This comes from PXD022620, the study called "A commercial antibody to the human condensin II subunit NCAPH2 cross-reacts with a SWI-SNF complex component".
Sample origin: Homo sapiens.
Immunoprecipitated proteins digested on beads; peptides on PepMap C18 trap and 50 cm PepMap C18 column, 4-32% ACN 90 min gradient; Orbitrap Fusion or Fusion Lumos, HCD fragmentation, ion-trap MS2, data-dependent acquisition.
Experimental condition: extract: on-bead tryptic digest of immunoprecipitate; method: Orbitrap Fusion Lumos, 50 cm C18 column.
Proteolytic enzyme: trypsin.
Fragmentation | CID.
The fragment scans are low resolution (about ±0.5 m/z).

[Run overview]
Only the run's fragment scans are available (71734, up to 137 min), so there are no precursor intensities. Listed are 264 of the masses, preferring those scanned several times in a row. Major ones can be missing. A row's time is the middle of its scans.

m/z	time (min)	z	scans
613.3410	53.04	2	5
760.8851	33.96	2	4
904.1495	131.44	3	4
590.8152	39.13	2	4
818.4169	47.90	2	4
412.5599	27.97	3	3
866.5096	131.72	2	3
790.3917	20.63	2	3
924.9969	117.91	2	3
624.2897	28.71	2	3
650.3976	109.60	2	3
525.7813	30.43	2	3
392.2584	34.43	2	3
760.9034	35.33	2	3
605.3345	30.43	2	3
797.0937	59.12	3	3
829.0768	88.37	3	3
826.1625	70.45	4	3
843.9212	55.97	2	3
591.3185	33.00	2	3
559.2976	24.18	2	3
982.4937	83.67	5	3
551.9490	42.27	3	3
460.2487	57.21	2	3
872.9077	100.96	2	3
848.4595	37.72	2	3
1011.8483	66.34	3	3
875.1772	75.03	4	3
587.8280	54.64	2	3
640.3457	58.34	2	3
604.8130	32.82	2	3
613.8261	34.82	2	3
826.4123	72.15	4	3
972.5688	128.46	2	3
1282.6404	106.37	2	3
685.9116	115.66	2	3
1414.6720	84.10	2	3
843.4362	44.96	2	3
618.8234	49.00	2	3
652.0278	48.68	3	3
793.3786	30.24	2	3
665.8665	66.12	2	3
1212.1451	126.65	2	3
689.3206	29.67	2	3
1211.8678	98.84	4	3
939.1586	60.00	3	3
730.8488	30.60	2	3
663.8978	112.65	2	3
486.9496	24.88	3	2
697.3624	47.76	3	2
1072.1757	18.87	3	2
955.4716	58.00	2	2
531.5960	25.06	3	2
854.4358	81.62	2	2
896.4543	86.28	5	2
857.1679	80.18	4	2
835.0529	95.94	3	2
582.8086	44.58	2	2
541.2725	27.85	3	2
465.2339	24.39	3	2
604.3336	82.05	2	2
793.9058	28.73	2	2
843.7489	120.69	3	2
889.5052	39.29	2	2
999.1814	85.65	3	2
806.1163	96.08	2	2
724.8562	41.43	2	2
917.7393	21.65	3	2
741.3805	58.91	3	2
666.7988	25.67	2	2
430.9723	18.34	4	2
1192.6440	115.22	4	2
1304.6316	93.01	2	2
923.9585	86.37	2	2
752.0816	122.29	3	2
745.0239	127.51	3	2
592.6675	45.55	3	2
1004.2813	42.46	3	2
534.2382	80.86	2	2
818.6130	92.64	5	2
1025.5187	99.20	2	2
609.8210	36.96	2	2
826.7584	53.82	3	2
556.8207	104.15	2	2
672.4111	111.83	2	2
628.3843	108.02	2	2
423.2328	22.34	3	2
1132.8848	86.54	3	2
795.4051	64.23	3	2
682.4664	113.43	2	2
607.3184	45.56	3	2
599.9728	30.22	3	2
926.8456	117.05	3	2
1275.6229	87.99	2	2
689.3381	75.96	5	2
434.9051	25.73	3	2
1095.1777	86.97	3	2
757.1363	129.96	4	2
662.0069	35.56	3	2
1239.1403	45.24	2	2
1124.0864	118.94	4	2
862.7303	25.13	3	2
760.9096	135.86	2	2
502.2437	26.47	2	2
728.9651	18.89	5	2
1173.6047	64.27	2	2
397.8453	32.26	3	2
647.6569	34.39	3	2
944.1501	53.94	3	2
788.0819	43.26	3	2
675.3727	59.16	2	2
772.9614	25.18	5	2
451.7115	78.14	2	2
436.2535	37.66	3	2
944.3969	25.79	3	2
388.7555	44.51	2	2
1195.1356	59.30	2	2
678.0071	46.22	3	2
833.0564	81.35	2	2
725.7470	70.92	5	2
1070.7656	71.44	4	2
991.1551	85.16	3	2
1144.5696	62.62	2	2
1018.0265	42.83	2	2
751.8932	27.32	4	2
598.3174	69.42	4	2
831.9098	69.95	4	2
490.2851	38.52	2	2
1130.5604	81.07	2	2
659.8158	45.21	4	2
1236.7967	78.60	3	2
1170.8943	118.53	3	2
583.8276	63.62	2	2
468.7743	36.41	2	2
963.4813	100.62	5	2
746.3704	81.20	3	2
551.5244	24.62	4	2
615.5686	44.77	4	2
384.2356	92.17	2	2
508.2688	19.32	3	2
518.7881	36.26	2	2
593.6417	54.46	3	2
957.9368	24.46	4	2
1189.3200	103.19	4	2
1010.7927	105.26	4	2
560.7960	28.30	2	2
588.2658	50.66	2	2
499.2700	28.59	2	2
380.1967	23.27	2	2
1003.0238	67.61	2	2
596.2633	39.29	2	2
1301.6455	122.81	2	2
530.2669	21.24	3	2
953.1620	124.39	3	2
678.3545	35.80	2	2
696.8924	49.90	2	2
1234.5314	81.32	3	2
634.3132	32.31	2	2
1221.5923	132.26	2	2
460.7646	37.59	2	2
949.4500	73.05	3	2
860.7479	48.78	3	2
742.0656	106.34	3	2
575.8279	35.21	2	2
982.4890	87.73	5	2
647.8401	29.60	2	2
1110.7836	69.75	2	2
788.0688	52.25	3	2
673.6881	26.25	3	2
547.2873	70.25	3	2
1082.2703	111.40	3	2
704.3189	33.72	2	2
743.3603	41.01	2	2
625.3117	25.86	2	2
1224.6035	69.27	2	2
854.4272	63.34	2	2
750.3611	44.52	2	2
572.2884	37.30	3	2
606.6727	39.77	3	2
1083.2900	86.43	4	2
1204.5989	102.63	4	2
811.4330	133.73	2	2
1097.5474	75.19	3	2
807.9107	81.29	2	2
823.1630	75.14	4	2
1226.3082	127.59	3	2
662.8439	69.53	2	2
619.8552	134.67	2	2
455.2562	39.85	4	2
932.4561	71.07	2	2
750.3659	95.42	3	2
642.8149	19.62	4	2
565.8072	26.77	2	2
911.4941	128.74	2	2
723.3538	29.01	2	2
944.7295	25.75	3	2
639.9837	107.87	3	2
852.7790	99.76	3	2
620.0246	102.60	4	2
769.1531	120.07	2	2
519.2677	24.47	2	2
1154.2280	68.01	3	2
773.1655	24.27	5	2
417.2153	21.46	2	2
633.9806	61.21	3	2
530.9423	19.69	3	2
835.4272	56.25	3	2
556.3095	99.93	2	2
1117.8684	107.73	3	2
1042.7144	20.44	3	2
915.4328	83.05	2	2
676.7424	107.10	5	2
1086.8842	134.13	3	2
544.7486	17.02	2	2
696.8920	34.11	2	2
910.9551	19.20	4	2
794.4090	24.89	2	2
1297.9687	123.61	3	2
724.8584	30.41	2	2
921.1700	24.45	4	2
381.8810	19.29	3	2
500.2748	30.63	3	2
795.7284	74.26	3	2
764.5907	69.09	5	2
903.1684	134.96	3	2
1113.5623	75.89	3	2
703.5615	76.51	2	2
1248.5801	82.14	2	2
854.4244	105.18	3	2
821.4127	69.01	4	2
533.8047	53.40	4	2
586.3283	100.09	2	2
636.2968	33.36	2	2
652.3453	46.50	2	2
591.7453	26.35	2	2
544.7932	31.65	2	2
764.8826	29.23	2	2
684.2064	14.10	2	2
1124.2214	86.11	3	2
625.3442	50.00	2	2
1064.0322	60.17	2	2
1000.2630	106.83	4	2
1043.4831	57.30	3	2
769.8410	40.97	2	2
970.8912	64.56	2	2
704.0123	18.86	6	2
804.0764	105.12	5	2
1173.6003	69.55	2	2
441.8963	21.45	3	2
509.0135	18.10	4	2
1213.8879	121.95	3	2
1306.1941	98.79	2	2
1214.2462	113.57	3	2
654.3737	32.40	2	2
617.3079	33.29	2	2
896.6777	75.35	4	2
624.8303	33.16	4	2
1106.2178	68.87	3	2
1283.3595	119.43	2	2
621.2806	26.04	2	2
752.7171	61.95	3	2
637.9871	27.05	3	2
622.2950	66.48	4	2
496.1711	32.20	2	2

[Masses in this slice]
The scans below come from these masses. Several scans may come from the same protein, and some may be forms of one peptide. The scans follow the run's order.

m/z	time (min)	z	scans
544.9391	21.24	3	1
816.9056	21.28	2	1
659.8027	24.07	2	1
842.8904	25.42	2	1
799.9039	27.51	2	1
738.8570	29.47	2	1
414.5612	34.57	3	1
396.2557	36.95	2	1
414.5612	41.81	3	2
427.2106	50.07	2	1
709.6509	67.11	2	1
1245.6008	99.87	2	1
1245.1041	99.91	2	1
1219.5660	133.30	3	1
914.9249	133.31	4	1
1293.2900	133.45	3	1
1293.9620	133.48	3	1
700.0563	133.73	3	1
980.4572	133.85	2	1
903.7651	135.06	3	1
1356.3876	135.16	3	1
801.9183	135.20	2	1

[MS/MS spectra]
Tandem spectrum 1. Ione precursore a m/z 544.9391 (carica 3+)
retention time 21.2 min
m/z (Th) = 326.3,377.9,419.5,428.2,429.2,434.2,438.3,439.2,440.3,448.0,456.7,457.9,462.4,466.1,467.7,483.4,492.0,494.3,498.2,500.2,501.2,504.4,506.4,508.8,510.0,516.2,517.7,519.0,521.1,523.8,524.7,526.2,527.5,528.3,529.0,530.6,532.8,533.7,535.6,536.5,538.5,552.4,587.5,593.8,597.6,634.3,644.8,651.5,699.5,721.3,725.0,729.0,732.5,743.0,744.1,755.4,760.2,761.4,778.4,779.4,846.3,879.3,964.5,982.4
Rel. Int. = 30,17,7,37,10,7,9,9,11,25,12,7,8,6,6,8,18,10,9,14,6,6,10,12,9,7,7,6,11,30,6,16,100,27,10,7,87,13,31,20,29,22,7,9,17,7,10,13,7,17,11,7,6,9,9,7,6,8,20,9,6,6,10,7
Peak labels: 326.3 (b6++) | 377.9 (b7++) | 428.2 (b8++) | 440.3 (y9++) | 456.7 (b9++) | 500.2 (b10++) | 552.4 (b5+) | 634.3 (y6+) | 651.5 (b6+) | 721.3 (y7+) | 744.1 (b15++) | 761.4 (y8-NH3+) | 778.4 (y8+) | 779.4 (y8+ 13C) | 879.3 (y9+) | 982.4 (y10+)
Proposed peptide: RGPQLVCTGSDDGTVK
Conf.: probable
Protein: U5 small nuclear ribonucleoprotein 40 kDa protein (SNRNP40, Q96DI7)

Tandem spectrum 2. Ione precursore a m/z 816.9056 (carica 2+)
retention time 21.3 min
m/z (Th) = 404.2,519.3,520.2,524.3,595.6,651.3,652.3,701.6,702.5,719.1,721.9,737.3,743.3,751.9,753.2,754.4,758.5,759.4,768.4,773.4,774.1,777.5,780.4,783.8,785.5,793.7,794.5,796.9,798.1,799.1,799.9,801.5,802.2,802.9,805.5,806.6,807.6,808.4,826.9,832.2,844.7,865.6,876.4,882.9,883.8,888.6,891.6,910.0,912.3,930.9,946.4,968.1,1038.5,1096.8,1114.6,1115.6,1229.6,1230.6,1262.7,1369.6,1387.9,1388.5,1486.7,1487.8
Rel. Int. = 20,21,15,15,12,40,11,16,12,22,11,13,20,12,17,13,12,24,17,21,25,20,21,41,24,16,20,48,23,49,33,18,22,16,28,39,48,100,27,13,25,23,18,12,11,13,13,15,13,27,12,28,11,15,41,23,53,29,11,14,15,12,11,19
Peak labels: 404.2 (y4+) | 519.3 (y5+) | 524.3 (a5+) | 651.3 (b6+) | 652.3 (b6+ 13C) | 737.3 (b7-NH3+) | 807.6 (parent-H2O++) | 912.3 (b9+) | 1114.6 (b11+) | 1115.6 (b11+ 13C) | 1229.6 (b12+) | 1230.6 (b12+ 13C) | 1369.6 (b14-H2O+) | 1486.7 (b15+)
Proposed peptide: RGPQLVCTGSDDGTVK
Conf.: probable
Protein: U5 small nuclear ribonucleoprotein 40 kDa protein (SNRNP40, Q96DI7)

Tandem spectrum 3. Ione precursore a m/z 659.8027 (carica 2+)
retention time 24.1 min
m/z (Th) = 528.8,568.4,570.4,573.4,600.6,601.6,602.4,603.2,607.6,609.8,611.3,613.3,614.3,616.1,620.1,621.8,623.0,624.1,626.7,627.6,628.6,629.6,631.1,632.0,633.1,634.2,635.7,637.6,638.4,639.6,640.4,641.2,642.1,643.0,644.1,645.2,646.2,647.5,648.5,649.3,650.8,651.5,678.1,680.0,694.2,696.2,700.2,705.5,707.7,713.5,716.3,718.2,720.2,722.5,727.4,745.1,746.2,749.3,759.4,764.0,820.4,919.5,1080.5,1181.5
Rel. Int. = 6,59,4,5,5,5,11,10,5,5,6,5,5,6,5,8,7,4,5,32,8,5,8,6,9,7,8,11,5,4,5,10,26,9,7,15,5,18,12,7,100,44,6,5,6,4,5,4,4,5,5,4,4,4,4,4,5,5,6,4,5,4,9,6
Peak labels: 570.4 (b5+) | 641.2 (a6+) | 650.8 (parent-H2O++) | 749.3 (y7+) | 1080.5 (y10+) | 1181.5 (y11+)
Proposed peptide: HTDTDVLEACSK
Conf.: probable
Protein: Cohesin subunit SA-2 (STAG2, Q8N3U4)

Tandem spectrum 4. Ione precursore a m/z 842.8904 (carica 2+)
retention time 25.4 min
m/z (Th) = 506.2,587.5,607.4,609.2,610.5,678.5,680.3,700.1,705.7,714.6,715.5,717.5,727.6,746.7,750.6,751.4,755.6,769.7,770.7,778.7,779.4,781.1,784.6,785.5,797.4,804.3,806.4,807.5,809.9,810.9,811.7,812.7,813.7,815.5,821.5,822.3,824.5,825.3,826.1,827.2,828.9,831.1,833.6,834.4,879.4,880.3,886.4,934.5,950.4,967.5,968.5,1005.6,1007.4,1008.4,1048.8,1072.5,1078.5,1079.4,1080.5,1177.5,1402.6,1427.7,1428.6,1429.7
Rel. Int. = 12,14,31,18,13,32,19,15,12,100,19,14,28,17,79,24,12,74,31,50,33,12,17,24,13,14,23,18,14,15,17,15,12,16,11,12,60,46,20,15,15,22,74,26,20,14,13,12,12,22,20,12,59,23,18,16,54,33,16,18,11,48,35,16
Peak labels: 506.2 (y4+) | 607.4 (b7+) | 609.2 (y5+) | 678.5 (b8+) | 680.3 (y6+) | 717.5 (b9-H2O+) | 750.6 (y15++) | 806.4 (b10+) | 833.6 (parent-H2O++) | 879.4 (y8+) | 880.3 (y8+ 13C) | 934.5 (b11+) | 950.4 (y9+) | 1005.6 (b12+) | 1007.4 (y10+) | 1008.4 (y10+ 13C) | 1078.5 (y11+) | 1079.4 (y11+ 13C) | 1177.5 (y12+) | 1402.6 (y14+)
Proposed peptide: AGGPPQVAGAQAACSEDR
Conf.: probable
Protein: Centromere protein H (CENPH, Q9H3R5)

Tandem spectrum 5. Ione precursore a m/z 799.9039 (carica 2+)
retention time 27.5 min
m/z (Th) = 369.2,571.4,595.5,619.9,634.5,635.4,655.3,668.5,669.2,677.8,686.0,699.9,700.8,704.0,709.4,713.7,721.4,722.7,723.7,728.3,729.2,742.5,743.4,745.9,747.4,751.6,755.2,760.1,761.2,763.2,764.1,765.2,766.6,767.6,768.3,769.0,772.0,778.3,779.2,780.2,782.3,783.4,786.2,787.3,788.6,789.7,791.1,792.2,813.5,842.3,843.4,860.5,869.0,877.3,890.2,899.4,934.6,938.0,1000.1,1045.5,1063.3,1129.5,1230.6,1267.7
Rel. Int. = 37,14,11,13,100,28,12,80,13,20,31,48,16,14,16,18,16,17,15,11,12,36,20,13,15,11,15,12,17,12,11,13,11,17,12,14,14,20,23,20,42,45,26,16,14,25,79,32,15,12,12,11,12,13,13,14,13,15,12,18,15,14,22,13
Peak labels: 369.2 (y3+) | 634.5 (y12++) | 655.3 (y6+) | 699.9 (y13++) | 742.5 (y7+) | 743.4 (y7+ 13C) | 786.2 (b7+) | 787.3 (b7+ 13C) | 791.1 (parent-H2O++) | 813.5 (y8+) | 1129.5 (b11+) | 1230.6 (b12+) | 1267.7 (y12+)
Proposed peptide: LSMPTQQASGQTPPR
Conf.: confident
Protein: ETS-related transcription factor Elf-2 (ELF2, Q15723)

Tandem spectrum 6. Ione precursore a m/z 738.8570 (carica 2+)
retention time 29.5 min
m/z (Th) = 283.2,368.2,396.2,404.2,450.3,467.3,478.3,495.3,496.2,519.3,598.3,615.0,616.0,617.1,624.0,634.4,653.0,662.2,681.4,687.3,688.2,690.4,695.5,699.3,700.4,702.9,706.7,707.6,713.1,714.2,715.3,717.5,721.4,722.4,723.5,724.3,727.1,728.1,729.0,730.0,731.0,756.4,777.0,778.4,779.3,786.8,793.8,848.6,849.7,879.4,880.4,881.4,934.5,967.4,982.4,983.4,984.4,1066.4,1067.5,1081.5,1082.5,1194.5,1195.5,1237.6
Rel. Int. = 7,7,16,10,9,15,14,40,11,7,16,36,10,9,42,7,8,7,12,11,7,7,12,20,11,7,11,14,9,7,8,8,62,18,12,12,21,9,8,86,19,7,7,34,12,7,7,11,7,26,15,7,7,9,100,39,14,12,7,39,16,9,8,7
Relative to scan 1, this peptide measures about 156.10 Da lighter. Shared peaks include scan 1's y6+, y7+, y8+, y9+ and y10+. Shifted by that mass: that scan's b5+ to 396.2 (b4+ here), b6+ to 495.3 (b5+ here).
Peak labels: 283.2 (b3+) | 368.2 (a4+) | 396.2 (b4+) | 404.2 (y4+) | 467.3 (a5+) | 478.3 (b5-NH3+) | 495.3 (b5+) | 496.2 (b5+ 13C) | 519.3 (y5+) | 598.3 (b6+) | 634.4 (y6+) | 653.0 (y13-H2O++) | 681.4 (b7-H2O+) | 699.3 (b7+) | 700.4 (b7+ 13C) | 721.4 (y7+) | 722.4 (y7+ 13C) | 730.0 (parent-H2O++) | 756.4 (b8+) | 778.4 (y8+) | 779.3 (y8+ 13C) | 879.4 (y9+) | 880.4 (y9+ 13C) | 982.4 (y10+) | 983.4 (y10+ 13C) | 1081.5 (y11+) | 1082.5 (y11+ 13C) | 1194.5 (y12+) | 1195.5 (y12+ 13C)
Proposed peptide: GPQLVCTGSDDGTVK
Conf.: probable
Protein: U5 small nuclear ribonucleoprotein 40 kDa protein (SNRNP40, Q96DI7)

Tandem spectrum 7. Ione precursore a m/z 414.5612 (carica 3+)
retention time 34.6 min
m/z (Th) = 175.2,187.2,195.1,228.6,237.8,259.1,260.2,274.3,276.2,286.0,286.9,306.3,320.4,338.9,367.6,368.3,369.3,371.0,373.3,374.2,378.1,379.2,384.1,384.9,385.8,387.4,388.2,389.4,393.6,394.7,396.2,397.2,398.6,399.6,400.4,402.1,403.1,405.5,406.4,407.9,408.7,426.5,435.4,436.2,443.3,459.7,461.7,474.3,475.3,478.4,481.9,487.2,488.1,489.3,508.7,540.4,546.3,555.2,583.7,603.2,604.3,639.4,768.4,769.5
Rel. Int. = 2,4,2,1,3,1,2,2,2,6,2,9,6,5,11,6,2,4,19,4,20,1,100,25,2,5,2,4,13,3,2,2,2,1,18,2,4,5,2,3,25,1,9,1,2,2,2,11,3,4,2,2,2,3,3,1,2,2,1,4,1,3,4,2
Peak labels: 373.3 (y3+) | 374.2 (y3+ 13C) | 408.7 (parent-H2O+++) | 435.4 (b7++) | 474.3 (y4+) | 475.3 (y4+ 13C) | 603.2 (y5+) | 604.3 (y5+ 13C) | 639.4 (b5+) | 768.4 (b6+) | 769.5 (b6+ 13C)
Proposed peptide: HIWDSETLLK
Conf.: possible
Protein: Echinoderm microtubule-associated protein-like 3 (EML3, Q32P44), if the peptide is right

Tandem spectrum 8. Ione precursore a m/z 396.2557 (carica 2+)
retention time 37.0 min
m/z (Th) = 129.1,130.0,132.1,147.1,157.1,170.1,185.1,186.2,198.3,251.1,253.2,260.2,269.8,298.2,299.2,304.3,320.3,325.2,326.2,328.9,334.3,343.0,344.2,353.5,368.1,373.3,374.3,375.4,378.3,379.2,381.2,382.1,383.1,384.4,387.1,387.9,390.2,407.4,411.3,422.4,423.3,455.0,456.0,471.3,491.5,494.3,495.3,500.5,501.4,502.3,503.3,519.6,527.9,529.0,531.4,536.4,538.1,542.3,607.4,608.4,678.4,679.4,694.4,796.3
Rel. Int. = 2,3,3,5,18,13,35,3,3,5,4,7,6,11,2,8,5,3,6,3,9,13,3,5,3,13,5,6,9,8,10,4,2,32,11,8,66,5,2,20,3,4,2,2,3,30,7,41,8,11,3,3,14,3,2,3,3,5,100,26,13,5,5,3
Peak labels: 129.1 (y1-H2O+) | 130.0 (y1-NH3+) | 147.1 (y1+) | 157.1 (a2+) | 185.1 (b2+) | 298.2 (b3+) | 381.2 (y3+) | 382.1 (y3+ 13C) | 387.1 (parent-H2O++) | 411.3 (b4+) | 494.3 (y4+) | 495.3 (y4+ 13C) | 607.4 (y5+) | 608.4 (y5+ 13C) | 678.4 (y6+) | 679.4 (y6+ 13C)
Proposed peptide: LAILYAK
Conf.: likely
Protein: Hsc70-interacting protein (ST13, P50502) (or a close relative), if the peptide is right

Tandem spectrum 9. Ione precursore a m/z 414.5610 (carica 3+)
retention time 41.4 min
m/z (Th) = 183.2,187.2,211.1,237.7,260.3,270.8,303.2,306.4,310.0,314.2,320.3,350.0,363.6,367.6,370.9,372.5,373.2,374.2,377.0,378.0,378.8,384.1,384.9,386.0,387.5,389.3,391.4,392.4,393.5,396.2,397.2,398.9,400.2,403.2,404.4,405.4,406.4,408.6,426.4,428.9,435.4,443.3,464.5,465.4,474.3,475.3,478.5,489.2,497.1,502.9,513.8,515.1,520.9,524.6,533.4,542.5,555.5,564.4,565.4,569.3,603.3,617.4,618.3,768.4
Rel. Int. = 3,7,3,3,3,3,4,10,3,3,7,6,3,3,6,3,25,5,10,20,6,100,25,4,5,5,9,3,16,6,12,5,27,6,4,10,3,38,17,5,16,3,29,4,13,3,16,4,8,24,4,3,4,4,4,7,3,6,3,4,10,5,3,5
Peak labels: 260.3 (y2+) | 373.2 (y3+) | 374.2 (y3+ 13C) | 408.6 (parent-H2O+++) | 426.4 (b7-H2O++) | 435.4 (b7++) | 474.3 (y4+) | 475.3 (y4+ 13C) | 603.3 (y5+) | 768.4 (b6+)
Proposed peptide: HIWDSETLLK
Conf.: likely
Protein: Echinoderm microtubule-associated protein-like 3 (EML3, Q32P44), if the peptide is right

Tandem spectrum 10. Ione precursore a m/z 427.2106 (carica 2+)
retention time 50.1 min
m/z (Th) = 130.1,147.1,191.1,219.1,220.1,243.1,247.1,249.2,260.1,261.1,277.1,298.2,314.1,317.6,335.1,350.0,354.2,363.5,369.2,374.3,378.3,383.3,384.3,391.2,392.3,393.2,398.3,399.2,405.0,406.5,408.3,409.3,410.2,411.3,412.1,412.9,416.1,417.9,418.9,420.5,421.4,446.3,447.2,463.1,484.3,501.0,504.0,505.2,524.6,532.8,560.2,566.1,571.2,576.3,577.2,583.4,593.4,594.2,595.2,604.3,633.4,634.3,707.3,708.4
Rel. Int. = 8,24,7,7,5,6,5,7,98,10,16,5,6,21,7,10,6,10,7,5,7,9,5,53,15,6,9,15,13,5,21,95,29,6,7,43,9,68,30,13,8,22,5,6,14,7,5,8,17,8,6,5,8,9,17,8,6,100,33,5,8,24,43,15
Peak labels: 130.1 (y1-NH3+) | 147.1 (y1+) | 243.1 (y2-NH3+) | 249.2 (a2+) | 260.1 (y2+) | 277.1 (b2+) | 408.3 (b3+) | 417.9 (parent-H2O++) | 446.3 (y4+) | 560.2 (y5-NH3+) | 576.3 (b5-H2O+) | 577.2 (y5+) | 594.2 (b5+) | 595.2 (b5+ 13C) | 707.3 (b6+) | 708.4 (b6+ 13C)
Proposed peptide: LYMGEIQ
Conf.: probable
Protein: U5 small nuclear ribonucleoprotein 40 kDa protein (SNRNP40, Q96DI7)

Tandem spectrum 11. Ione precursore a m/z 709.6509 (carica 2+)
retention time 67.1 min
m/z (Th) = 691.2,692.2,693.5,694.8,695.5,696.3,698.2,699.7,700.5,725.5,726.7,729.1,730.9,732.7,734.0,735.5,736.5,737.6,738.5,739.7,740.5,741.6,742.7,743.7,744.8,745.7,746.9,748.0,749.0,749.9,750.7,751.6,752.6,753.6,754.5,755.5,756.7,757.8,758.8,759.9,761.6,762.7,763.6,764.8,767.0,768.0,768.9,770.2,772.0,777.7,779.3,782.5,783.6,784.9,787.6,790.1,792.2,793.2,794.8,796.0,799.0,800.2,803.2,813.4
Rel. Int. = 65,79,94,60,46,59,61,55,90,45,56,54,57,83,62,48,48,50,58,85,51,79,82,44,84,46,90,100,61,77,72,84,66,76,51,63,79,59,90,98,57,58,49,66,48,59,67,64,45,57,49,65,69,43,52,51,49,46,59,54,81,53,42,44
Peak labels: no ion series assigned
Proposed peptide: unidentified

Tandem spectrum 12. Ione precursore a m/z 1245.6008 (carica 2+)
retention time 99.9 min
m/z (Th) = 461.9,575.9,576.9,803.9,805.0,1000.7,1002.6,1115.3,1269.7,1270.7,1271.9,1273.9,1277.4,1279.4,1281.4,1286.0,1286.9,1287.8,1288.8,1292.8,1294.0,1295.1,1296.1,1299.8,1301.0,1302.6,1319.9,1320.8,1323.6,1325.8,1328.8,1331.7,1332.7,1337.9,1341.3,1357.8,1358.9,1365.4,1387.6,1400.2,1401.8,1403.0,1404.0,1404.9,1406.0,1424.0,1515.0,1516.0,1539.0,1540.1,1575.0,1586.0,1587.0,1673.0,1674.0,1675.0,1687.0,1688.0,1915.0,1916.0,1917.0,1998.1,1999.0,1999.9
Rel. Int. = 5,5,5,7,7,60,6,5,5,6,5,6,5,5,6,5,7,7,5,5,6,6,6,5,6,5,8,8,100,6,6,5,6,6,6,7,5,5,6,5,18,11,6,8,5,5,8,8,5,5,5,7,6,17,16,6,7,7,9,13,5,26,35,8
Peak labels: 1286.9 (y11+) | 1287.8 (y11+ 13C) | 1331.7 (b12+) | 1401.8 (y12+) | 1403.0 (y12+ 13C) | 1515.0 (y13+) | 1516.0 (y13+ 13C) | 1586.0 (y14+) | 1587.0 (y14+ 13C) | 1673.0 (y15+) | 1674.0 (y15+ 13C) | 1687.0 (b15+) | 1688.0 (b15+ 13C) | 1915.0 (b17+) | 1916.0 (b17+ 13C) | 1998.1 (y18+) | 1999.0 (y18+ 13C)
Proposed peptide: DNYVPEVSALDQEIIEVDPDTK isolated at M+1
Conf.: possible
Other possibilities: DN(+0.98)YVPEVSALDQEIIEVDPDTK, unlikely
Protein: Small ribosomal subunit protein eS17 (RPS17, P08708), if the peptide is right

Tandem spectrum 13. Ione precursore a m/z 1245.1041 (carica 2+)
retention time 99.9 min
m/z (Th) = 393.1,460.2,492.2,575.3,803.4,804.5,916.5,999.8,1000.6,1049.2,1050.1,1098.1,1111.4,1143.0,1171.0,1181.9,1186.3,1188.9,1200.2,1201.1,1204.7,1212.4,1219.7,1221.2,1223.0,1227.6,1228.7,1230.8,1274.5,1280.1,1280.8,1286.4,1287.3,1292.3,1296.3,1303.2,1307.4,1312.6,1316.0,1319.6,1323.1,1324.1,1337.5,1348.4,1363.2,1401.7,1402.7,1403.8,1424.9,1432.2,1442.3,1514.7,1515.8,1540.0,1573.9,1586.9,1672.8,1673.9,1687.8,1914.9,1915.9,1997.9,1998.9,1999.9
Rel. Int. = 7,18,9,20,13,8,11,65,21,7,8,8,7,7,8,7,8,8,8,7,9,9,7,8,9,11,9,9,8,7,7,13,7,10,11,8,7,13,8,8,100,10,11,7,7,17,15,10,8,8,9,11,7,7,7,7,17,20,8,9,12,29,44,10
Peak labels: 393.1 (b3+) | 460.2 (y4+) | 492.2 (b4+) | 575.3 (y5+) | 803.4 (y7+) | 804.5 (y7+ 13C) | 916.5 (y8+) | 999.8 (y18++) | 1049.2 (y19++) | 1401.7 (y12+) | 1402.7 (y12+ 13C) | 1514.7 (y13+) | 1515.8 (y13+ 13C) | 1573.9 (b14+) | 1672.8 (y15+) | 1673.9 (y15+ 13C) | 1914.9 (b17+) | 1915.9 (b17+ 13C) | 1997.9 (y18+) | 1998.9 (y18+ 13C)
Proposed peptide: DNYVPEVSALDQEIIEVDPDTK
Conf.: probable
Protein: Small ribosomal subunit protein eS17 (RPS17, P08708)

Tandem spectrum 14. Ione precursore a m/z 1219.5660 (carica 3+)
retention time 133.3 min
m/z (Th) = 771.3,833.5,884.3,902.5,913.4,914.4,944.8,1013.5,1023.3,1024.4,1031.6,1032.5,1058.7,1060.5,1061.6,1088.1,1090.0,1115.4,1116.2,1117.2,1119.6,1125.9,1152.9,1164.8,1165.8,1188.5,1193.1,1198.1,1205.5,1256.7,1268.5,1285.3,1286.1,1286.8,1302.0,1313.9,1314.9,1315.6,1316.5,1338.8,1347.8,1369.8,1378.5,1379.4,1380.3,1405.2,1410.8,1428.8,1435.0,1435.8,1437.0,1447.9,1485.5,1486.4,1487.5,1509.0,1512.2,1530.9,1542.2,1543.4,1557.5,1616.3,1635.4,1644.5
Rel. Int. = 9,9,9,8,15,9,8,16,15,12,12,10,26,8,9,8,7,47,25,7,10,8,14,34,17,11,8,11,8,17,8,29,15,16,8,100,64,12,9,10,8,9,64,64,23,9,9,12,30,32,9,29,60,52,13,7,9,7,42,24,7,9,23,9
Peak labels: 902.5 (b9+) | 1013.5 (b10-H2O+) | 1023.3 (y18++) | 1031.6 (b10+) | 1032.5 (b10+ 13C) | 1058.7 (y19++) | 1060.5 (a11+) | 1115.4 (y20++) | 1164.8 (y21++) | 1256.7 (y23++) | 1285.3 (y24++) | 1313.9 (y25++) | 1378.5 (y26++) | 1428.8 (b15+) | 1435.0 (y27++) | 1485.5 (y28++)
Proposed peptide: DSVSGELTLEGGALVLADQGVCCIDEFDKMAEADR
Conf.: probable
Protein: DNA replication licensing factor MCM7 (MCM7, P33993)

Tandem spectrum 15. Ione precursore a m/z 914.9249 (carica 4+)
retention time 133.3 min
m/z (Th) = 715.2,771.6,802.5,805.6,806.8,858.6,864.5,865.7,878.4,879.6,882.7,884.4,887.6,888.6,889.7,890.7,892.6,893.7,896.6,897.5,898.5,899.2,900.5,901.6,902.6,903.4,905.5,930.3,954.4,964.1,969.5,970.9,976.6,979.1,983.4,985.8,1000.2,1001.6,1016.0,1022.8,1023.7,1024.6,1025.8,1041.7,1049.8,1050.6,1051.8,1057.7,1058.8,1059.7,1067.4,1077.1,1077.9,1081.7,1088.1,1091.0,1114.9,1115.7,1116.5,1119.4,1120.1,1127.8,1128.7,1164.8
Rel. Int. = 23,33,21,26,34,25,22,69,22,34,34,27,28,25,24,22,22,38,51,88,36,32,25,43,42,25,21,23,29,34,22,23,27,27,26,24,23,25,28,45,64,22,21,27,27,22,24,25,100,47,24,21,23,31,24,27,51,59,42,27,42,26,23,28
Same neutral mass as scan 14, at another charge and at about the same time. Recurring here: scan 14's y18++, y20++ and y21++.
Peak labels: 806.8 (b17++) | 864.5 (b18++) | 1022.8 (y18++) | 1114.9 (y20++) | 1164.8 (y21++)
Proposed peptide: DSVSGELTLEGGALVLADQGVCCIDEFDKMAEADR
Conf.: probable
Protein: DNA replication licensing factor MCM7 (MCM7, P33993)

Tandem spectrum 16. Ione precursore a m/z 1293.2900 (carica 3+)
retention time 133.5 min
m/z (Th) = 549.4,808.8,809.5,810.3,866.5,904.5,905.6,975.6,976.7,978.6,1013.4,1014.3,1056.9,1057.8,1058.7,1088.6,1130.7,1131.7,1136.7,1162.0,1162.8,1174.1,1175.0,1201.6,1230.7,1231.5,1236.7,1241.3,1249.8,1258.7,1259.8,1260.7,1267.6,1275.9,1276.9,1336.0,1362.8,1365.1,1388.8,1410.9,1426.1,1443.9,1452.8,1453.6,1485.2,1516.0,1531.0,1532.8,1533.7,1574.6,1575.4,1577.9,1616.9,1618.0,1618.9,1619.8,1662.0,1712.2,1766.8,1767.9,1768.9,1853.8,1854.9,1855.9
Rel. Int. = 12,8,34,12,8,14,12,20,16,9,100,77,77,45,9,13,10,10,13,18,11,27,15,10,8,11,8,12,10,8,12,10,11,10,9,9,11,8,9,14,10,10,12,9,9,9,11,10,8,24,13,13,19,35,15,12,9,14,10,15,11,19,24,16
Peak labels: 904.5 (y8+) | 975.6 (y9+) | 1013.4 (y19++) | 1056.9 (y20++) | 1088.6 (y10+) | 1131.7 (b22++) | 1174.1 (y22++) | 1201.6 (y11+) | 1532.8 (b15+) | 1533.7 (b15+ 13C) | 1616.9 (y15+) | 1766.8 (b17+) | 1853.8 (b18+) | 1854.9 (b18+ 13C)
Proposed peptide: DIEVTSSPDDSIGCLSFSPPTLPGNFLIAGSWANDVR
Conf.: probable
Protein: mRNA export factor RAE1 (RAE1, P78406)

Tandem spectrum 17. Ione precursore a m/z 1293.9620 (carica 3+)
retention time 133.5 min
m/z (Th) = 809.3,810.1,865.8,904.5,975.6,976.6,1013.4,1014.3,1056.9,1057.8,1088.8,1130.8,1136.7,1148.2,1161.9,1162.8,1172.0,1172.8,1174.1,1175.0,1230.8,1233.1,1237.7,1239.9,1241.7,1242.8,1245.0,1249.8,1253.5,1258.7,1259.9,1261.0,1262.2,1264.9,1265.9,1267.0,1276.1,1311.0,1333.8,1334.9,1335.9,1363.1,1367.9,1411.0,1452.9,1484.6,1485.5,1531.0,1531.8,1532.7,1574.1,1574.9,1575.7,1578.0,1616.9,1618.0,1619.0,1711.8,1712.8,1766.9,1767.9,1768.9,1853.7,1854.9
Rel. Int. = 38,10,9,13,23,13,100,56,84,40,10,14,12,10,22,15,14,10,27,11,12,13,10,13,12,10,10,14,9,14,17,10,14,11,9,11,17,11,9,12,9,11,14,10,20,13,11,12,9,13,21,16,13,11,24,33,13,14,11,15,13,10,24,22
Peak labels: 904.5 (y8+) | 975.6 (y9+) | 976.6 (y9+ 13C) | 1013.4 (y19++) | 1056.9 (y20++) | 1088.8 (y10+) | 1130.8 (y21++) | 1174.1 (y22++) | 1230.8 (y23++) | 1241.7 (b12-H2O+) | 1242.8 (b12-H2O+ 13C) | 1311.0 (y25++) | 1411.0 (y27++) | 1452.9 (b28++) | 1532.7 (b15+) | 1618.0 (y15+ or y31++) | 1711.8 (y33++) | 1766.9 (b17+) | 1767.9 (b17+ 13C)
Proposed peptide: DIEVTSSPDDSIGCLSFSPPTLPGN[+0.9840]FLIAGSWANDVR isolated at M+1
Conf.: probable
Protein: mRNA export factor RAE1 (RAE1, P78406)

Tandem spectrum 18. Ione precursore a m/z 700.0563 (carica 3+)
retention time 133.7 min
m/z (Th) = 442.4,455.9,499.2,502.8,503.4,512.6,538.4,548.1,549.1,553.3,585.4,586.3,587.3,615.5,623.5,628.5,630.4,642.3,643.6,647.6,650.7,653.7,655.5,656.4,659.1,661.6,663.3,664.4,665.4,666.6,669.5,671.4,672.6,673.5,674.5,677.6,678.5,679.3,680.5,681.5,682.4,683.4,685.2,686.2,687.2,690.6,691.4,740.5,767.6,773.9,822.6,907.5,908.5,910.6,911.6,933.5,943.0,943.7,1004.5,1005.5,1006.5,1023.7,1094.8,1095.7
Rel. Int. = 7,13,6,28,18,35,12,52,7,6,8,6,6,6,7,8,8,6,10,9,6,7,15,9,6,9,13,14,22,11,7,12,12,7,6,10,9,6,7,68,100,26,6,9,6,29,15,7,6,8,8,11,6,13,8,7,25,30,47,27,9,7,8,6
Peak labels: 502.8 (y10++) | 512.6 (b10++) | 538.4 (y11++) | 548.1 (b11++) | 630.4 (y13++) | 740.5 (b7+) | 907.5 (y9+) | 908.5 (y9+ 13C) | 910.6 (b9+) | 911.6 (b9+ 13C) | 1004.5 (y10+) | 1005.5 (y10+ 13C) | 1023.7 (b10+) | 1094.8 (b11+) | 1095.7 (b11+ 13C)
Proposed peptide: LSVLDLVVALAPCADEAAISK
Conf.: probable
Protein: RRP12-like protein (RRP12, Q5JTH9)

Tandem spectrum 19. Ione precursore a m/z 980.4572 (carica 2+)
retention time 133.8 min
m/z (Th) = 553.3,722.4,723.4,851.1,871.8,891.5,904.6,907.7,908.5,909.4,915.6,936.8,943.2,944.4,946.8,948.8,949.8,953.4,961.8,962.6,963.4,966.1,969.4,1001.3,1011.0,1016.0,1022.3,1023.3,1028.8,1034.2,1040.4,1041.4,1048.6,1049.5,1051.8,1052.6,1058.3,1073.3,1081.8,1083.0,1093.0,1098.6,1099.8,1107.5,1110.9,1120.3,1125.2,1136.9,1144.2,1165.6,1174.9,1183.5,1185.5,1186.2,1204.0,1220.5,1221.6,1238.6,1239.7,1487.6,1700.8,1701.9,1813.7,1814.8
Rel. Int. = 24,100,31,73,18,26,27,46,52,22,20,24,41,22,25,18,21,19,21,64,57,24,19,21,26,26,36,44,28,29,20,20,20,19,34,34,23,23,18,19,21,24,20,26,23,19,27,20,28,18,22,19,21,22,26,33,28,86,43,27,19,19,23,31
Peak labels: 722.4 (y6+) | 723.4 (y6+ 13C) | 891.5 (y7-NH3+) | 908.5 (y7+) | 909.4 (y7+ 13C) | 1238.6 (b11+) | 1239.7 (b11+ 13C) | 1487.6 (y13+) | 1700.8 (b15+) | 1701.9 (b15+ 13C) | 1813.7 (b16+) | 1814.8 (b16+ 13C)
Proposed peptide: DMLLSGSSFNWPYMAIQ
Conf.: probable
Protein: COUP transcription factor 2 (NR2F2, P24468)

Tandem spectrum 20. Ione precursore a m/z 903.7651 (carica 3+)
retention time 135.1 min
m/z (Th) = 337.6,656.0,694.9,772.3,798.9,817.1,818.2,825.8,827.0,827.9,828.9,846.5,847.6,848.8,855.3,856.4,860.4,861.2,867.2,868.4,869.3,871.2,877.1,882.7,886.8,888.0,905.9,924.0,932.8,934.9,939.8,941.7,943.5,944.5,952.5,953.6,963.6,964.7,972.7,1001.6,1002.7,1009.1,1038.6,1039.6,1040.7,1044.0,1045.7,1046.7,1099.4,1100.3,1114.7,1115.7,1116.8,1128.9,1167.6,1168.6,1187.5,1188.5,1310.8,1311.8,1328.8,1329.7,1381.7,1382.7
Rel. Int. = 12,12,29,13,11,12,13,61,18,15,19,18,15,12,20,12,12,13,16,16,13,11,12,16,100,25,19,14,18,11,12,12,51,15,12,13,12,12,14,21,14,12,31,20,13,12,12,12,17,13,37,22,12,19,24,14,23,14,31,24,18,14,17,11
Peak labels: 656.0 (b12-H2O++) | 772.3 (b14++) | 855.3 (y15++) | 1001.6 (b9+) | 1002.7 (b9+ 13C) | 1038.6 (y9+) | 1039.6 (y9+ 13C) | 1099.4 (y19++) | 1114.7 (b10+) | 1115.7 (b10+ 13C) | 1167.6 (y10+) | 1168.6 (y10+ 13C) | 1310.8 (b12-H2O+ or y23-H2O++) | 1328.8 (b12+) | 1329.7 (b12+ 13C) | 1381.7 (y12+) | 1382.7 (y12+ 13C)
Proposed peptide: AAEQILEDMITIDVENVMEDICSK
Conf.: probable
Protein: Nuclear pore complex protein Nup160 (NUP160, Q12769)

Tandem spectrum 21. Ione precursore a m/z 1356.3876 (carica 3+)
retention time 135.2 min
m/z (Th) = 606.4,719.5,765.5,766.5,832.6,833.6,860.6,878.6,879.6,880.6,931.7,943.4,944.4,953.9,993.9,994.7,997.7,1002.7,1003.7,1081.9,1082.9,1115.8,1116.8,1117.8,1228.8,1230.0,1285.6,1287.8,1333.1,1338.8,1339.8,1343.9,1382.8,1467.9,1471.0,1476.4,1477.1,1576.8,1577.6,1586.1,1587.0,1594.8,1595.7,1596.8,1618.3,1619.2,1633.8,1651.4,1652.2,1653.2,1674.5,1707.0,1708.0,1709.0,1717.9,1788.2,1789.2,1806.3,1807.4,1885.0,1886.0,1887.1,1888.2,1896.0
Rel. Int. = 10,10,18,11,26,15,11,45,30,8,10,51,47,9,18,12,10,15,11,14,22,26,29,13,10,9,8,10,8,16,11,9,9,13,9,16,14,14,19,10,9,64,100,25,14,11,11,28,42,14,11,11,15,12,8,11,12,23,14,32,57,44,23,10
Peak labels: 606.4 (y5+) | 719.5 (y6+) | 765.5 (b8+) | 766.5 (b8+ 13C) | 832.6 (y7+) | 833.6 (y7+ 13C) | 878.6 (b9+) | 879.6 (b9+ 13C) | 931.7 (y8+) | 943.4 (y17++) | 1002.7 (y9+) | 1003.7 (y9+ 13C) | 1115.8 (y10+) | 1116.8 (y21++) | 1228.8 (y11+) | 1230.0 (y11+ 13C) | 1338.8 (y25++) | 1343.9 (y12+) | 1476.4 (b29++) | 1594.8 (y30++) | 1651.4 (y31++) | 1674.5 (b33++) | 1708.0 (y32++) | 1717.9 (y15+) | 1806.3 (y34++) | 1885.0 (y36++) | 1886.0 (y17+) | 1887.1 (y17+ 13C)
Proposed peptide: EAPSAPVILPSAEQTTLEASSTPADMQN(+0.98)ILAVLLSQLMK isolated at M+1
Conf.: likely
Other possibilities: EAPSAPVILPSAEQTTLEASSTPADMQ(+0.98)NILAVLLSQLMK isolated at M+1, unlikely
Protein: Cyclin-dependent kinase 12 (CDK12, Q9NYV4)

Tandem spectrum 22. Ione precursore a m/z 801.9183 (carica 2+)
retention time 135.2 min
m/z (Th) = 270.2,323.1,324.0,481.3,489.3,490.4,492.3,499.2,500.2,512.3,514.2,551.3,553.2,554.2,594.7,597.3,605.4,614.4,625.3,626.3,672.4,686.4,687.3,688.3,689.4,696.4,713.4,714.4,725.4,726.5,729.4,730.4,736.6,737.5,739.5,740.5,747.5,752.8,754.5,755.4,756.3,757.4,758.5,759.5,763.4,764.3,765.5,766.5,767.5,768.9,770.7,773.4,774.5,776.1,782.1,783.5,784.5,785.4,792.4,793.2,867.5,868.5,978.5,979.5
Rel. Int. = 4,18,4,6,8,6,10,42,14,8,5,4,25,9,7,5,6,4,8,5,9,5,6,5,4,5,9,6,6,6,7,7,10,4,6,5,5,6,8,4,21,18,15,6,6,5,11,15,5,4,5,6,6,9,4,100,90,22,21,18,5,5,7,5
Peak labels: 270.2 (y2-H2O+) | 492.3 (y4+) | 512.3 (b5+) | 597.3 (a6+) | 605.4 (y5+) | 625.3 (b6+) | 754.5 (b7+) | 755.4 (b7+ 13C) | 867.5 (b8+) | 978.5 (y8+) | 979.5 (y8+ 13C)
Proposed peptide: [-17.0265]-QESALIEIMLCTIR
Conf.: probable
Protein: Cohesin subunit SA-2 (STAG2, Q8N3U4)

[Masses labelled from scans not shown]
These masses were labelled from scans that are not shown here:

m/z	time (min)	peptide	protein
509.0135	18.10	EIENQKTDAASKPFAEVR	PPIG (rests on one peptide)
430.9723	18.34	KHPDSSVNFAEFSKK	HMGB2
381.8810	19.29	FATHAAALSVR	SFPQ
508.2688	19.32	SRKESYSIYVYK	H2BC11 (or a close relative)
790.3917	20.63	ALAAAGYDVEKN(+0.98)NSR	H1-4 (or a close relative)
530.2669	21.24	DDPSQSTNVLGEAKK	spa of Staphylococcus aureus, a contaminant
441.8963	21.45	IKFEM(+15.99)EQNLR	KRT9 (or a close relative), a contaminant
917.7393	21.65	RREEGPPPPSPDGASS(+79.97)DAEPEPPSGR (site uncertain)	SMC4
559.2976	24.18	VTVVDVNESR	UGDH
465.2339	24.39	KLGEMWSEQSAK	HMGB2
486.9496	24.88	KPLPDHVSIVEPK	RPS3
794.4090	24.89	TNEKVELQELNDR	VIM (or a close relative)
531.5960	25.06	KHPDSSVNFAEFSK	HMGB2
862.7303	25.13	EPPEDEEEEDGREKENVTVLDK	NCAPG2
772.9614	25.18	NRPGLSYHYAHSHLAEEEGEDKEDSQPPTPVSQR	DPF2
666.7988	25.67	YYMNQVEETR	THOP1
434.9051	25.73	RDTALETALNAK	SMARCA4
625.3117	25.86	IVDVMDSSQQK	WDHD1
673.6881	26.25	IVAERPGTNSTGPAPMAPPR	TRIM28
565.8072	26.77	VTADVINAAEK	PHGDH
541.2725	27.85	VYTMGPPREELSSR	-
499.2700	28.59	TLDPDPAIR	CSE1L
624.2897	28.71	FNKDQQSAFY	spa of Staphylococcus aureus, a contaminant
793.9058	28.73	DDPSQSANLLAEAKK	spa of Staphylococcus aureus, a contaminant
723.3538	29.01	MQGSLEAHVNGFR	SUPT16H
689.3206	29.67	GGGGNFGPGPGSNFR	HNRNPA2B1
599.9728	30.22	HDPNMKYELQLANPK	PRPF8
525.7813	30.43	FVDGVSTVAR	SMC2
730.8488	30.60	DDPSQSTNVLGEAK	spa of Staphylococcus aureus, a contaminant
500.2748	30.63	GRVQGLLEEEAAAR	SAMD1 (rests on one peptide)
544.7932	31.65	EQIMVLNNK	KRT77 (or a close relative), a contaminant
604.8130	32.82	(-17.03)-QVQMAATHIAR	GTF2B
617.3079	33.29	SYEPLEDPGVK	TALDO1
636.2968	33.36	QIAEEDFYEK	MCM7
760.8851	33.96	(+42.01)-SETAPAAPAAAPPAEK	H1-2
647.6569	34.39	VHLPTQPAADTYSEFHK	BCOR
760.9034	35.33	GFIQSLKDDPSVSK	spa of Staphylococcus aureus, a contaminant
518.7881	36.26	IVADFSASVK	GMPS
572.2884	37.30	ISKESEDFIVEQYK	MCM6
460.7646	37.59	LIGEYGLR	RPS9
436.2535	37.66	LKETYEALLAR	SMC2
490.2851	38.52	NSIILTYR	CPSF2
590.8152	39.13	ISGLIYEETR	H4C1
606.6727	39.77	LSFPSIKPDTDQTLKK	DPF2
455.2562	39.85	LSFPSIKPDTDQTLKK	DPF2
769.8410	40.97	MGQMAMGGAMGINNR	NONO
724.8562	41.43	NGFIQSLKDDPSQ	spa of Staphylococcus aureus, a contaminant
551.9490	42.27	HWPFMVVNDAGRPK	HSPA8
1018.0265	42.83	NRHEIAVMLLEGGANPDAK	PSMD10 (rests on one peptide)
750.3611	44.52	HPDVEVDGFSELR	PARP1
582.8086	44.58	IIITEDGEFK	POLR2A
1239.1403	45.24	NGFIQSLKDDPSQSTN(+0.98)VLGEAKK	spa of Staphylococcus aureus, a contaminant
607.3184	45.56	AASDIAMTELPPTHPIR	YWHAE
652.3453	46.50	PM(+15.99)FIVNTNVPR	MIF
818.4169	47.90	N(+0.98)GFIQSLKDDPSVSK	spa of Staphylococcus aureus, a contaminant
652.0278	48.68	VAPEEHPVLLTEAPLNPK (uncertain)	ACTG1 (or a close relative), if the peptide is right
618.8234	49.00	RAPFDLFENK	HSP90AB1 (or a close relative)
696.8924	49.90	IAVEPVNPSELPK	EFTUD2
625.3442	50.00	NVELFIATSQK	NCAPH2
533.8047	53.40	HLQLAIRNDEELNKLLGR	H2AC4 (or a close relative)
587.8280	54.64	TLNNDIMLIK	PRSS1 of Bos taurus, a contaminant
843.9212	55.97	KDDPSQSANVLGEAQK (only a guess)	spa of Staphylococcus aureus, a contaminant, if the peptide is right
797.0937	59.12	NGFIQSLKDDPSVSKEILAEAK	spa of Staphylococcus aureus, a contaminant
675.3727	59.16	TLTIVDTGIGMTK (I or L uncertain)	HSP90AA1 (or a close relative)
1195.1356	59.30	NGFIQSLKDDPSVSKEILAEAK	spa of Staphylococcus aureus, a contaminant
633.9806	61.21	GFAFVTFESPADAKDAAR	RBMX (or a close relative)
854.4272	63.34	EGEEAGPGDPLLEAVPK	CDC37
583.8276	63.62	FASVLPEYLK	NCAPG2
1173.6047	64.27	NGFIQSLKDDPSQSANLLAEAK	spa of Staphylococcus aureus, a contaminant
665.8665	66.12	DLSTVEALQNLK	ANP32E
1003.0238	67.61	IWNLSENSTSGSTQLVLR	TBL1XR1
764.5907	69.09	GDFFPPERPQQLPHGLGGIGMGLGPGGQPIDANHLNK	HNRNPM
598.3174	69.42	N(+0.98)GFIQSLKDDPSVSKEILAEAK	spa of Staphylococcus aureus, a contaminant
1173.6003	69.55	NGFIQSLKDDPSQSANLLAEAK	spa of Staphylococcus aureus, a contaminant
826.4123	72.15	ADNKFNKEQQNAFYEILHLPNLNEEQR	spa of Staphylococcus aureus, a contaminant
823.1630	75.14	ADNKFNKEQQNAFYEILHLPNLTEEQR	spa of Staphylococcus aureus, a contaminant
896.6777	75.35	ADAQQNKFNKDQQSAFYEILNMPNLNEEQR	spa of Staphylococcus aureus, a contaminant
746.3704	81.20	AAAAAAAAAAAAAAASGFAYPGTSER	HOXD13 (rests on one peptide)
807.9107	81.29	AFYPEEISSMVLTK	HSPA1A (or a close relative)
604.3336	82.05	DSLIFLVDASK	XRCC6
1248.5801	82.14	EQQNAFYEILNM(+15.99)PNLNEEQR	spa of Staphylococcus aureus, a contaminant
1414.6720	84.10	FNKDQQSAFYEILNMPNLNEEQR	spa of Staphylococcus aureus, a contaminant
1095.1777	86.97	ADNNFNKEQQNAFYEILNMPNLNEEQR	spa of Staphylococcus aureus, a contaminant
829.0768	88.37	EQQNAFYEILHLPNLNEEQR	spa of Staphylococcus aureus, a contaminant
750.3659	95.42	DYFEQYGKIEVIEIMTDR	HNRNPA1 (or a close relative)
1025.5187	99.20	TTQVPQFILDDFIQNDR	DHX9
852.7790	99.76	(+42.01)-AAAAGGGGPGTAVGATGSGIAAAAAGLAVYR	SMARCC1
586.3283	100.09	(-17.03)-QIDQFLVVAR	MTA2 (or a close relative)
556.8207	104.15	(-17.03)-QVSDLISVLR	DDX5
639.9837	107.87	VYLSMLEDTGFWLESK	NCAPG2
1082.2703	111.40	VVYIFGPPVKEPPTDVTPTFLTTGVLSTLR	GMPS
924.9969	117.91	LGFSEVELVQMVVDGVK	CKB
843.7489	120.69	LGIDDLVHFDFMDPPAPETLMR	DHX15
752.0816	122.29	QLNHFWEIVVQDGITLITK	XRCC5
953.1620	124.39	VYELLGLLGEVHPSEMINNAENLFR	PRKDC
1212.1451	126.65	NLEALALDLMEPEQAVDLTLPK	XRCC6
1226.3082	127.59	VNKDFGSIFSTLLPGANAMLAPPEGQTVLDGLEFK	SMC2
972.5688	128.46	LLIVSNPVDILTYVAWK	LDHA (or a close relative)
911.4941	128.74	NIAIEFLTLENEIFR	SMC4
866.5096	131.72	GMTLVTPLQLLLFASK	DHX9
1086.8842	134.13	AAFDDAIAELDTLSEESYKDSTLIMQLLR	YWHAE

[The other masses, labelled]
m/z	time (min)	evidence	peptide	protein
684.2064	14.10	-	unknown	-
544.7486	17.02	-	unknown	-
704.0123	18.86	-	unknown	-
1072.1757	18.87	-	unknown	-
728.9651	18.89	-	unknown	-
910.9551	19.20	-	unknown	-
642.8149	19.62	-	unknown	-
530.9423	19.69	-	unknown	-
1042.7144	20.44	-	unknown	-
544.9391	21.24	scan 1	RGPQLVCTGSDDGTVK	SNRNP40
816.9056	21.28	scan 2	RGPQLVCTGSDDGTVK	SNRNP40
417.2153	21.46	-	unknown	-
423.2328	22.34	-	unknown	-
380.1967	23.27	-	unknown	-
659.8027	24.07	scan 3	HTDTDVLEACSK	STAG2
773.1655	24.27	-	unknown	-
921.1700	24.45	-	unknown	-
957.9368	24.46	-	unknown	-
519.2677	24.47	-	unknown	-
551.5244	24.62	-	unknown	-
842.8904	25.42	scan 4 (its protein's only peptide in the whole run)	AGGPPQVAGAQAACSEDR	CENPH (rests on one peptide)
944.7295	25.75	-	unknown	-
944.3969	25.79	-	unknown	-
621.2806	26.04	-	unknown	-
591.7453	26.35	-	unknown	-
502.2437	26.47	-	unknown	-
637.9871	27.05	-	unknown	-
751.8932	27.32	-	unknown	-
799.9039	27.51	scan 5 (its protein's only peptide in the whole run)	LSMPTQQASGQTPPR	ELF2 (rests on one peptide)
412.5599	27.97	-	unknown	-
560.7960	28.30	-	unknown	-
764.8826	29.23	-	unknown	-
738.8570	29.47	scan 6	GPQLVCTGSDDGTVK	SNRNP40
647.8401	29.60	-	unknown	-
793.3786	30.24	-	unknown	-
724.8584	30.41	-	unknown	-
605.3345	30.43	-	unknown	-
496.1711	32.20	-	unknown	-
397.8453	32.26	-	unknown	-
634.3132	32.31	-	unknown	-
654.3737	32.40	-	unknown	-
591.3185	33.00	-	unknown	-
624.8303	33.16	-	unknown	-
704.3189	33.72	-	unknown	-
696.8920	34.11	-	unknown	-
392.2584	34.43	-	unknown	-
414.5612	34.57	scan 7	HIWDSETLLK (only a guess)	EML3, if the peptide is right
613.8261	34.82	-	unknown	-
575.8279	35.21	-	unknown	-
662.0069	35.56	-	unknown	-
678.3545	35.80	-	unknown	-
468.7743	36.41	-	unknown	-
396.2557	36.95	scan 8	LAILYAK (uncertain)	ST13 (or a close relative), if the peptide is right
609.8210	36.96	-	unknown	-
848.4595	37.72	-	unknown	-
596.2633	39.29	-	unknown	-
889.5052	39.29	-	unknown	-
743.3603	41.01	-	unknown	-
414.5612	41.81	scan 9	HIWDSETLLK (uncertain)	EML3, if the peptide is right
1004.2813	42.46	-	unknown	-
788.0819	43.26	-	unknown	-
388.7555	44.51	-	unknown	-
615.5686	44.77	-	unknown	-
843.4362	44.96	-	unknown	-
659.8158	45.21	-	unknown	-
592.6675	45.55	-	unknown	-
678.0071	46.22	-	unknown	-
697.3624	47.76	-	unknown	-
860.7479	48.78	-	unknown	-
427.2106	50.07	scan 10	LYMGEIQ	SNRNP40
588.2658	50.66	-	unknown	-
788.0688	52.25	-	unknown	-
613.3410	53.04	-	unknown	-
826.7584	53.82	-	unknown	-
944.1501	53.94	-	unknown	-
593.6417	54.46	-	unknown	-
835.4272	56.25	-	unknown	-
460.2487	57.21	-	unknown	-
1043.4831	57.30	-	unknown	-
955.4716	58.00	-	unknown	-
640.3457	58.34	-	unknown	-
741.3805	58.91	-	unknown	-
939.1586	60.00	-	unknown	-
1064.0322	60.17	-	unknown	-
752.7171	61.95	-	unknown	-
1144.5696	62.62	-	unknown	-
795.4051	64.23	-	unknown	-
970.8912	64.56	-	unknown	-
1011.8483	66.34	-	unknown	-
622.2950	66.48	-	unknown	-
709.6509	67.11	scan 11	unknown	-
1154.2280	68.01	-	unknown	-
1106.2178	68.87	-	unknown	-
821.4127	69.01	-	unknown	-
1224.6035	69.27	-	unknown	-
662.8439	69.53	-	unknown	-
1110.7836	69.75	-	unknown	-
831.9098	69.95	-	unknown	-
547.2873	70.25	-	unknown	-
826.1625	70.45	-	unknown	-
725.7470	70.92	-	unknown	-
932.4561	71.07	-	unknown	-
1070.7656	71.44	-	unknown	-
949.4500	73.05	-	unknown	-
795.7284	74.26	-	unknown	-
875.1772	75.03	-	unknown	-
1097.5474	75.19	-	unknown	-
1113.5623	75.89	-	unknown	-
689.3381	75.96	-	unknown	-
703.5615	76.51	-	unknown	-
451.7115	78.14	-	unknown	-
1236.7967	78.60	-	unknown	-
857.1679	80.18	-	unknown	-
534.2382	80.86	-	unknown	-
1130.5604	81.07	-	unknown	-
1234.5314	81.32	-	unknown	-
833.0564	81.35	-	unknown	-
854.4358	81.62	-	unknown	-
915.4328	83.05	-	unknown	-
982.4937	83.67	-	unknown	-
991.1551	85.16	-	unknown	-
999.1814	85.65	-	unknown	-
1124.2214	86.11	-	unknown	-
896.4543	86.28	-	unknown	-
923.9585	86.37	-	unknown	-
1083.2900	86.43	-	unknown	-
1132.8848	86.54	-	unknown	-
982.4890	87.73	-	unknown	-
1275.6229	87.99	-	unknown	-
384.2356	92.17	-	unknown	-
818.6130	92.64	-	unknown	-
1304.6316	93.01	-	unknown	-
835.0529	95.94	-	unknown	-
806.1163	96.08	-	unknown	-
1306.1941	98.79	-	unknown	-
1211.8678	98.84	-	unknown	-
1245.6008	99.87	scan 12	DNYVPEVSALDQEIIEVDPDTK isolated at M+1 (only a guess)	RPS17, if the peptide is right
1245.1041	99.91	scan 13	DNYVPEVSALDQEIIEVDPDTK	RPS17
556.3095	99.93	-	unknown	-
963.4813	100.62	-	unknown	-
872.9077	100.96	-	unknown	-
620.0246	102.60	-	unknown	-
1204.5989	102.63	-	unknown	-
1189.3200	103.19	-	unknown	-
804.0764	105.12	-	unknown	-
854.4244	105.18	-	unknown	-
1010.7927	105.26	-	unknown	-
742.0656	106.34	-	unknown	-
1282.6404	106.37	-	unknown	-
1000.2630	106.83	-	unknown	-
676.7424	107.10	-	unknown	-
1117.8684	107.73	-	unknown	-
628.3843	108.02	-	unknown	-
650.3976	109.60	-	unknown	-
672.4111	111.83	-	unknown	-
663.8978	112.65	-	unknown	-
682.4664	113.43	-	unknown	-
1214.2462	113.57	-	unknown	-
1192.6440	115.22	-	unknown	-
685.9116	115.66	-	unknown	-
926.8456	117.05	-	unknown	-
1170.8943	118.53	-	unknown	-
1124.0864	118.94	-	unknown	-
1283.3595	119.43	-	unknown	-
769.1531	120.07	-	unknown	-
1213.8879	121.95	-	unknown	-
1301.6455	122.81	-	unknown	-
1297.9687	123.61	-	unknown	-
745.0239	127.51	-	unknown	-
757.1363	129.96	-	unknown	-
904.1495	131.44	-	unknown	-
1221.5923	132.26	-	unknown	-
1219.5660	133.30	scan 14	DSVSGELTLEGGALVLADQGVCCIDEFDKMAEADR	MCM7
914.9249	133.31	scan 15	DSVSGELTLEGGALVLADQGVCCIDEFDKMAEADR	MCM7
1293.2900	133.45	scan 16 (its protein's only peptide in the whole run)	DIEVTSSPDDSIGCLSFSPPTLPGNFLIAGSWANDVR	RAE1 (rests on one peptide)
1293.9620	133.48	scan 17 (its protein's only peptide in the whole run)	DIEVTSSPDDSIGCLSFSPPTLPGN[+0.9840]FLIAGSWANDVR isolated at M+1	RAE1 (rests on one peptide)
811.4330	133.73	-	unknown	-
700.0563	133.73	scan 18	LSVLDLVVALAPCADEAAISK	RRP12
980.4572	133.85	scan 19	DMLLSGSSFNWPYMAIQ	NR2F2
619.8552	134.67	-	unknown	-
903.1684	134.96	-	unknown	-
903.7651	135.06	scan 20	AAEQILEDMITIDVENVMEDICSK	NUP160
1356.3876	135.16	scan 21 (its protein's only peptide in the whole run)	EAPSAPVILPSAEQTTLEASSTPADMQN(+0.98)ILAVLLSQLMK isolated at M+1 (uncertain)	CDK12 (rests on one peptide)
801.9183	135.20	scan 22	[-17.0265]-QESALIEIMLCTIR	STAG2
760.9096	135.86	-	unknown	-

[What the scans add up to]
- Scans 1, 2, 6 and 10: 3 peptides of U5 small nuclear ribonucleoprotein 40 kDa protein (SNRNP40, Q96DI7). These scans cover residues 162-177 and 351-357 of its 357 residues.
- Scans 3 and 22: 2 peptides of Cohesin subunit SA-2 (STAG2, Q8N3U4). These scans cover residues 517-530 and 623-634 of its 1231 residues.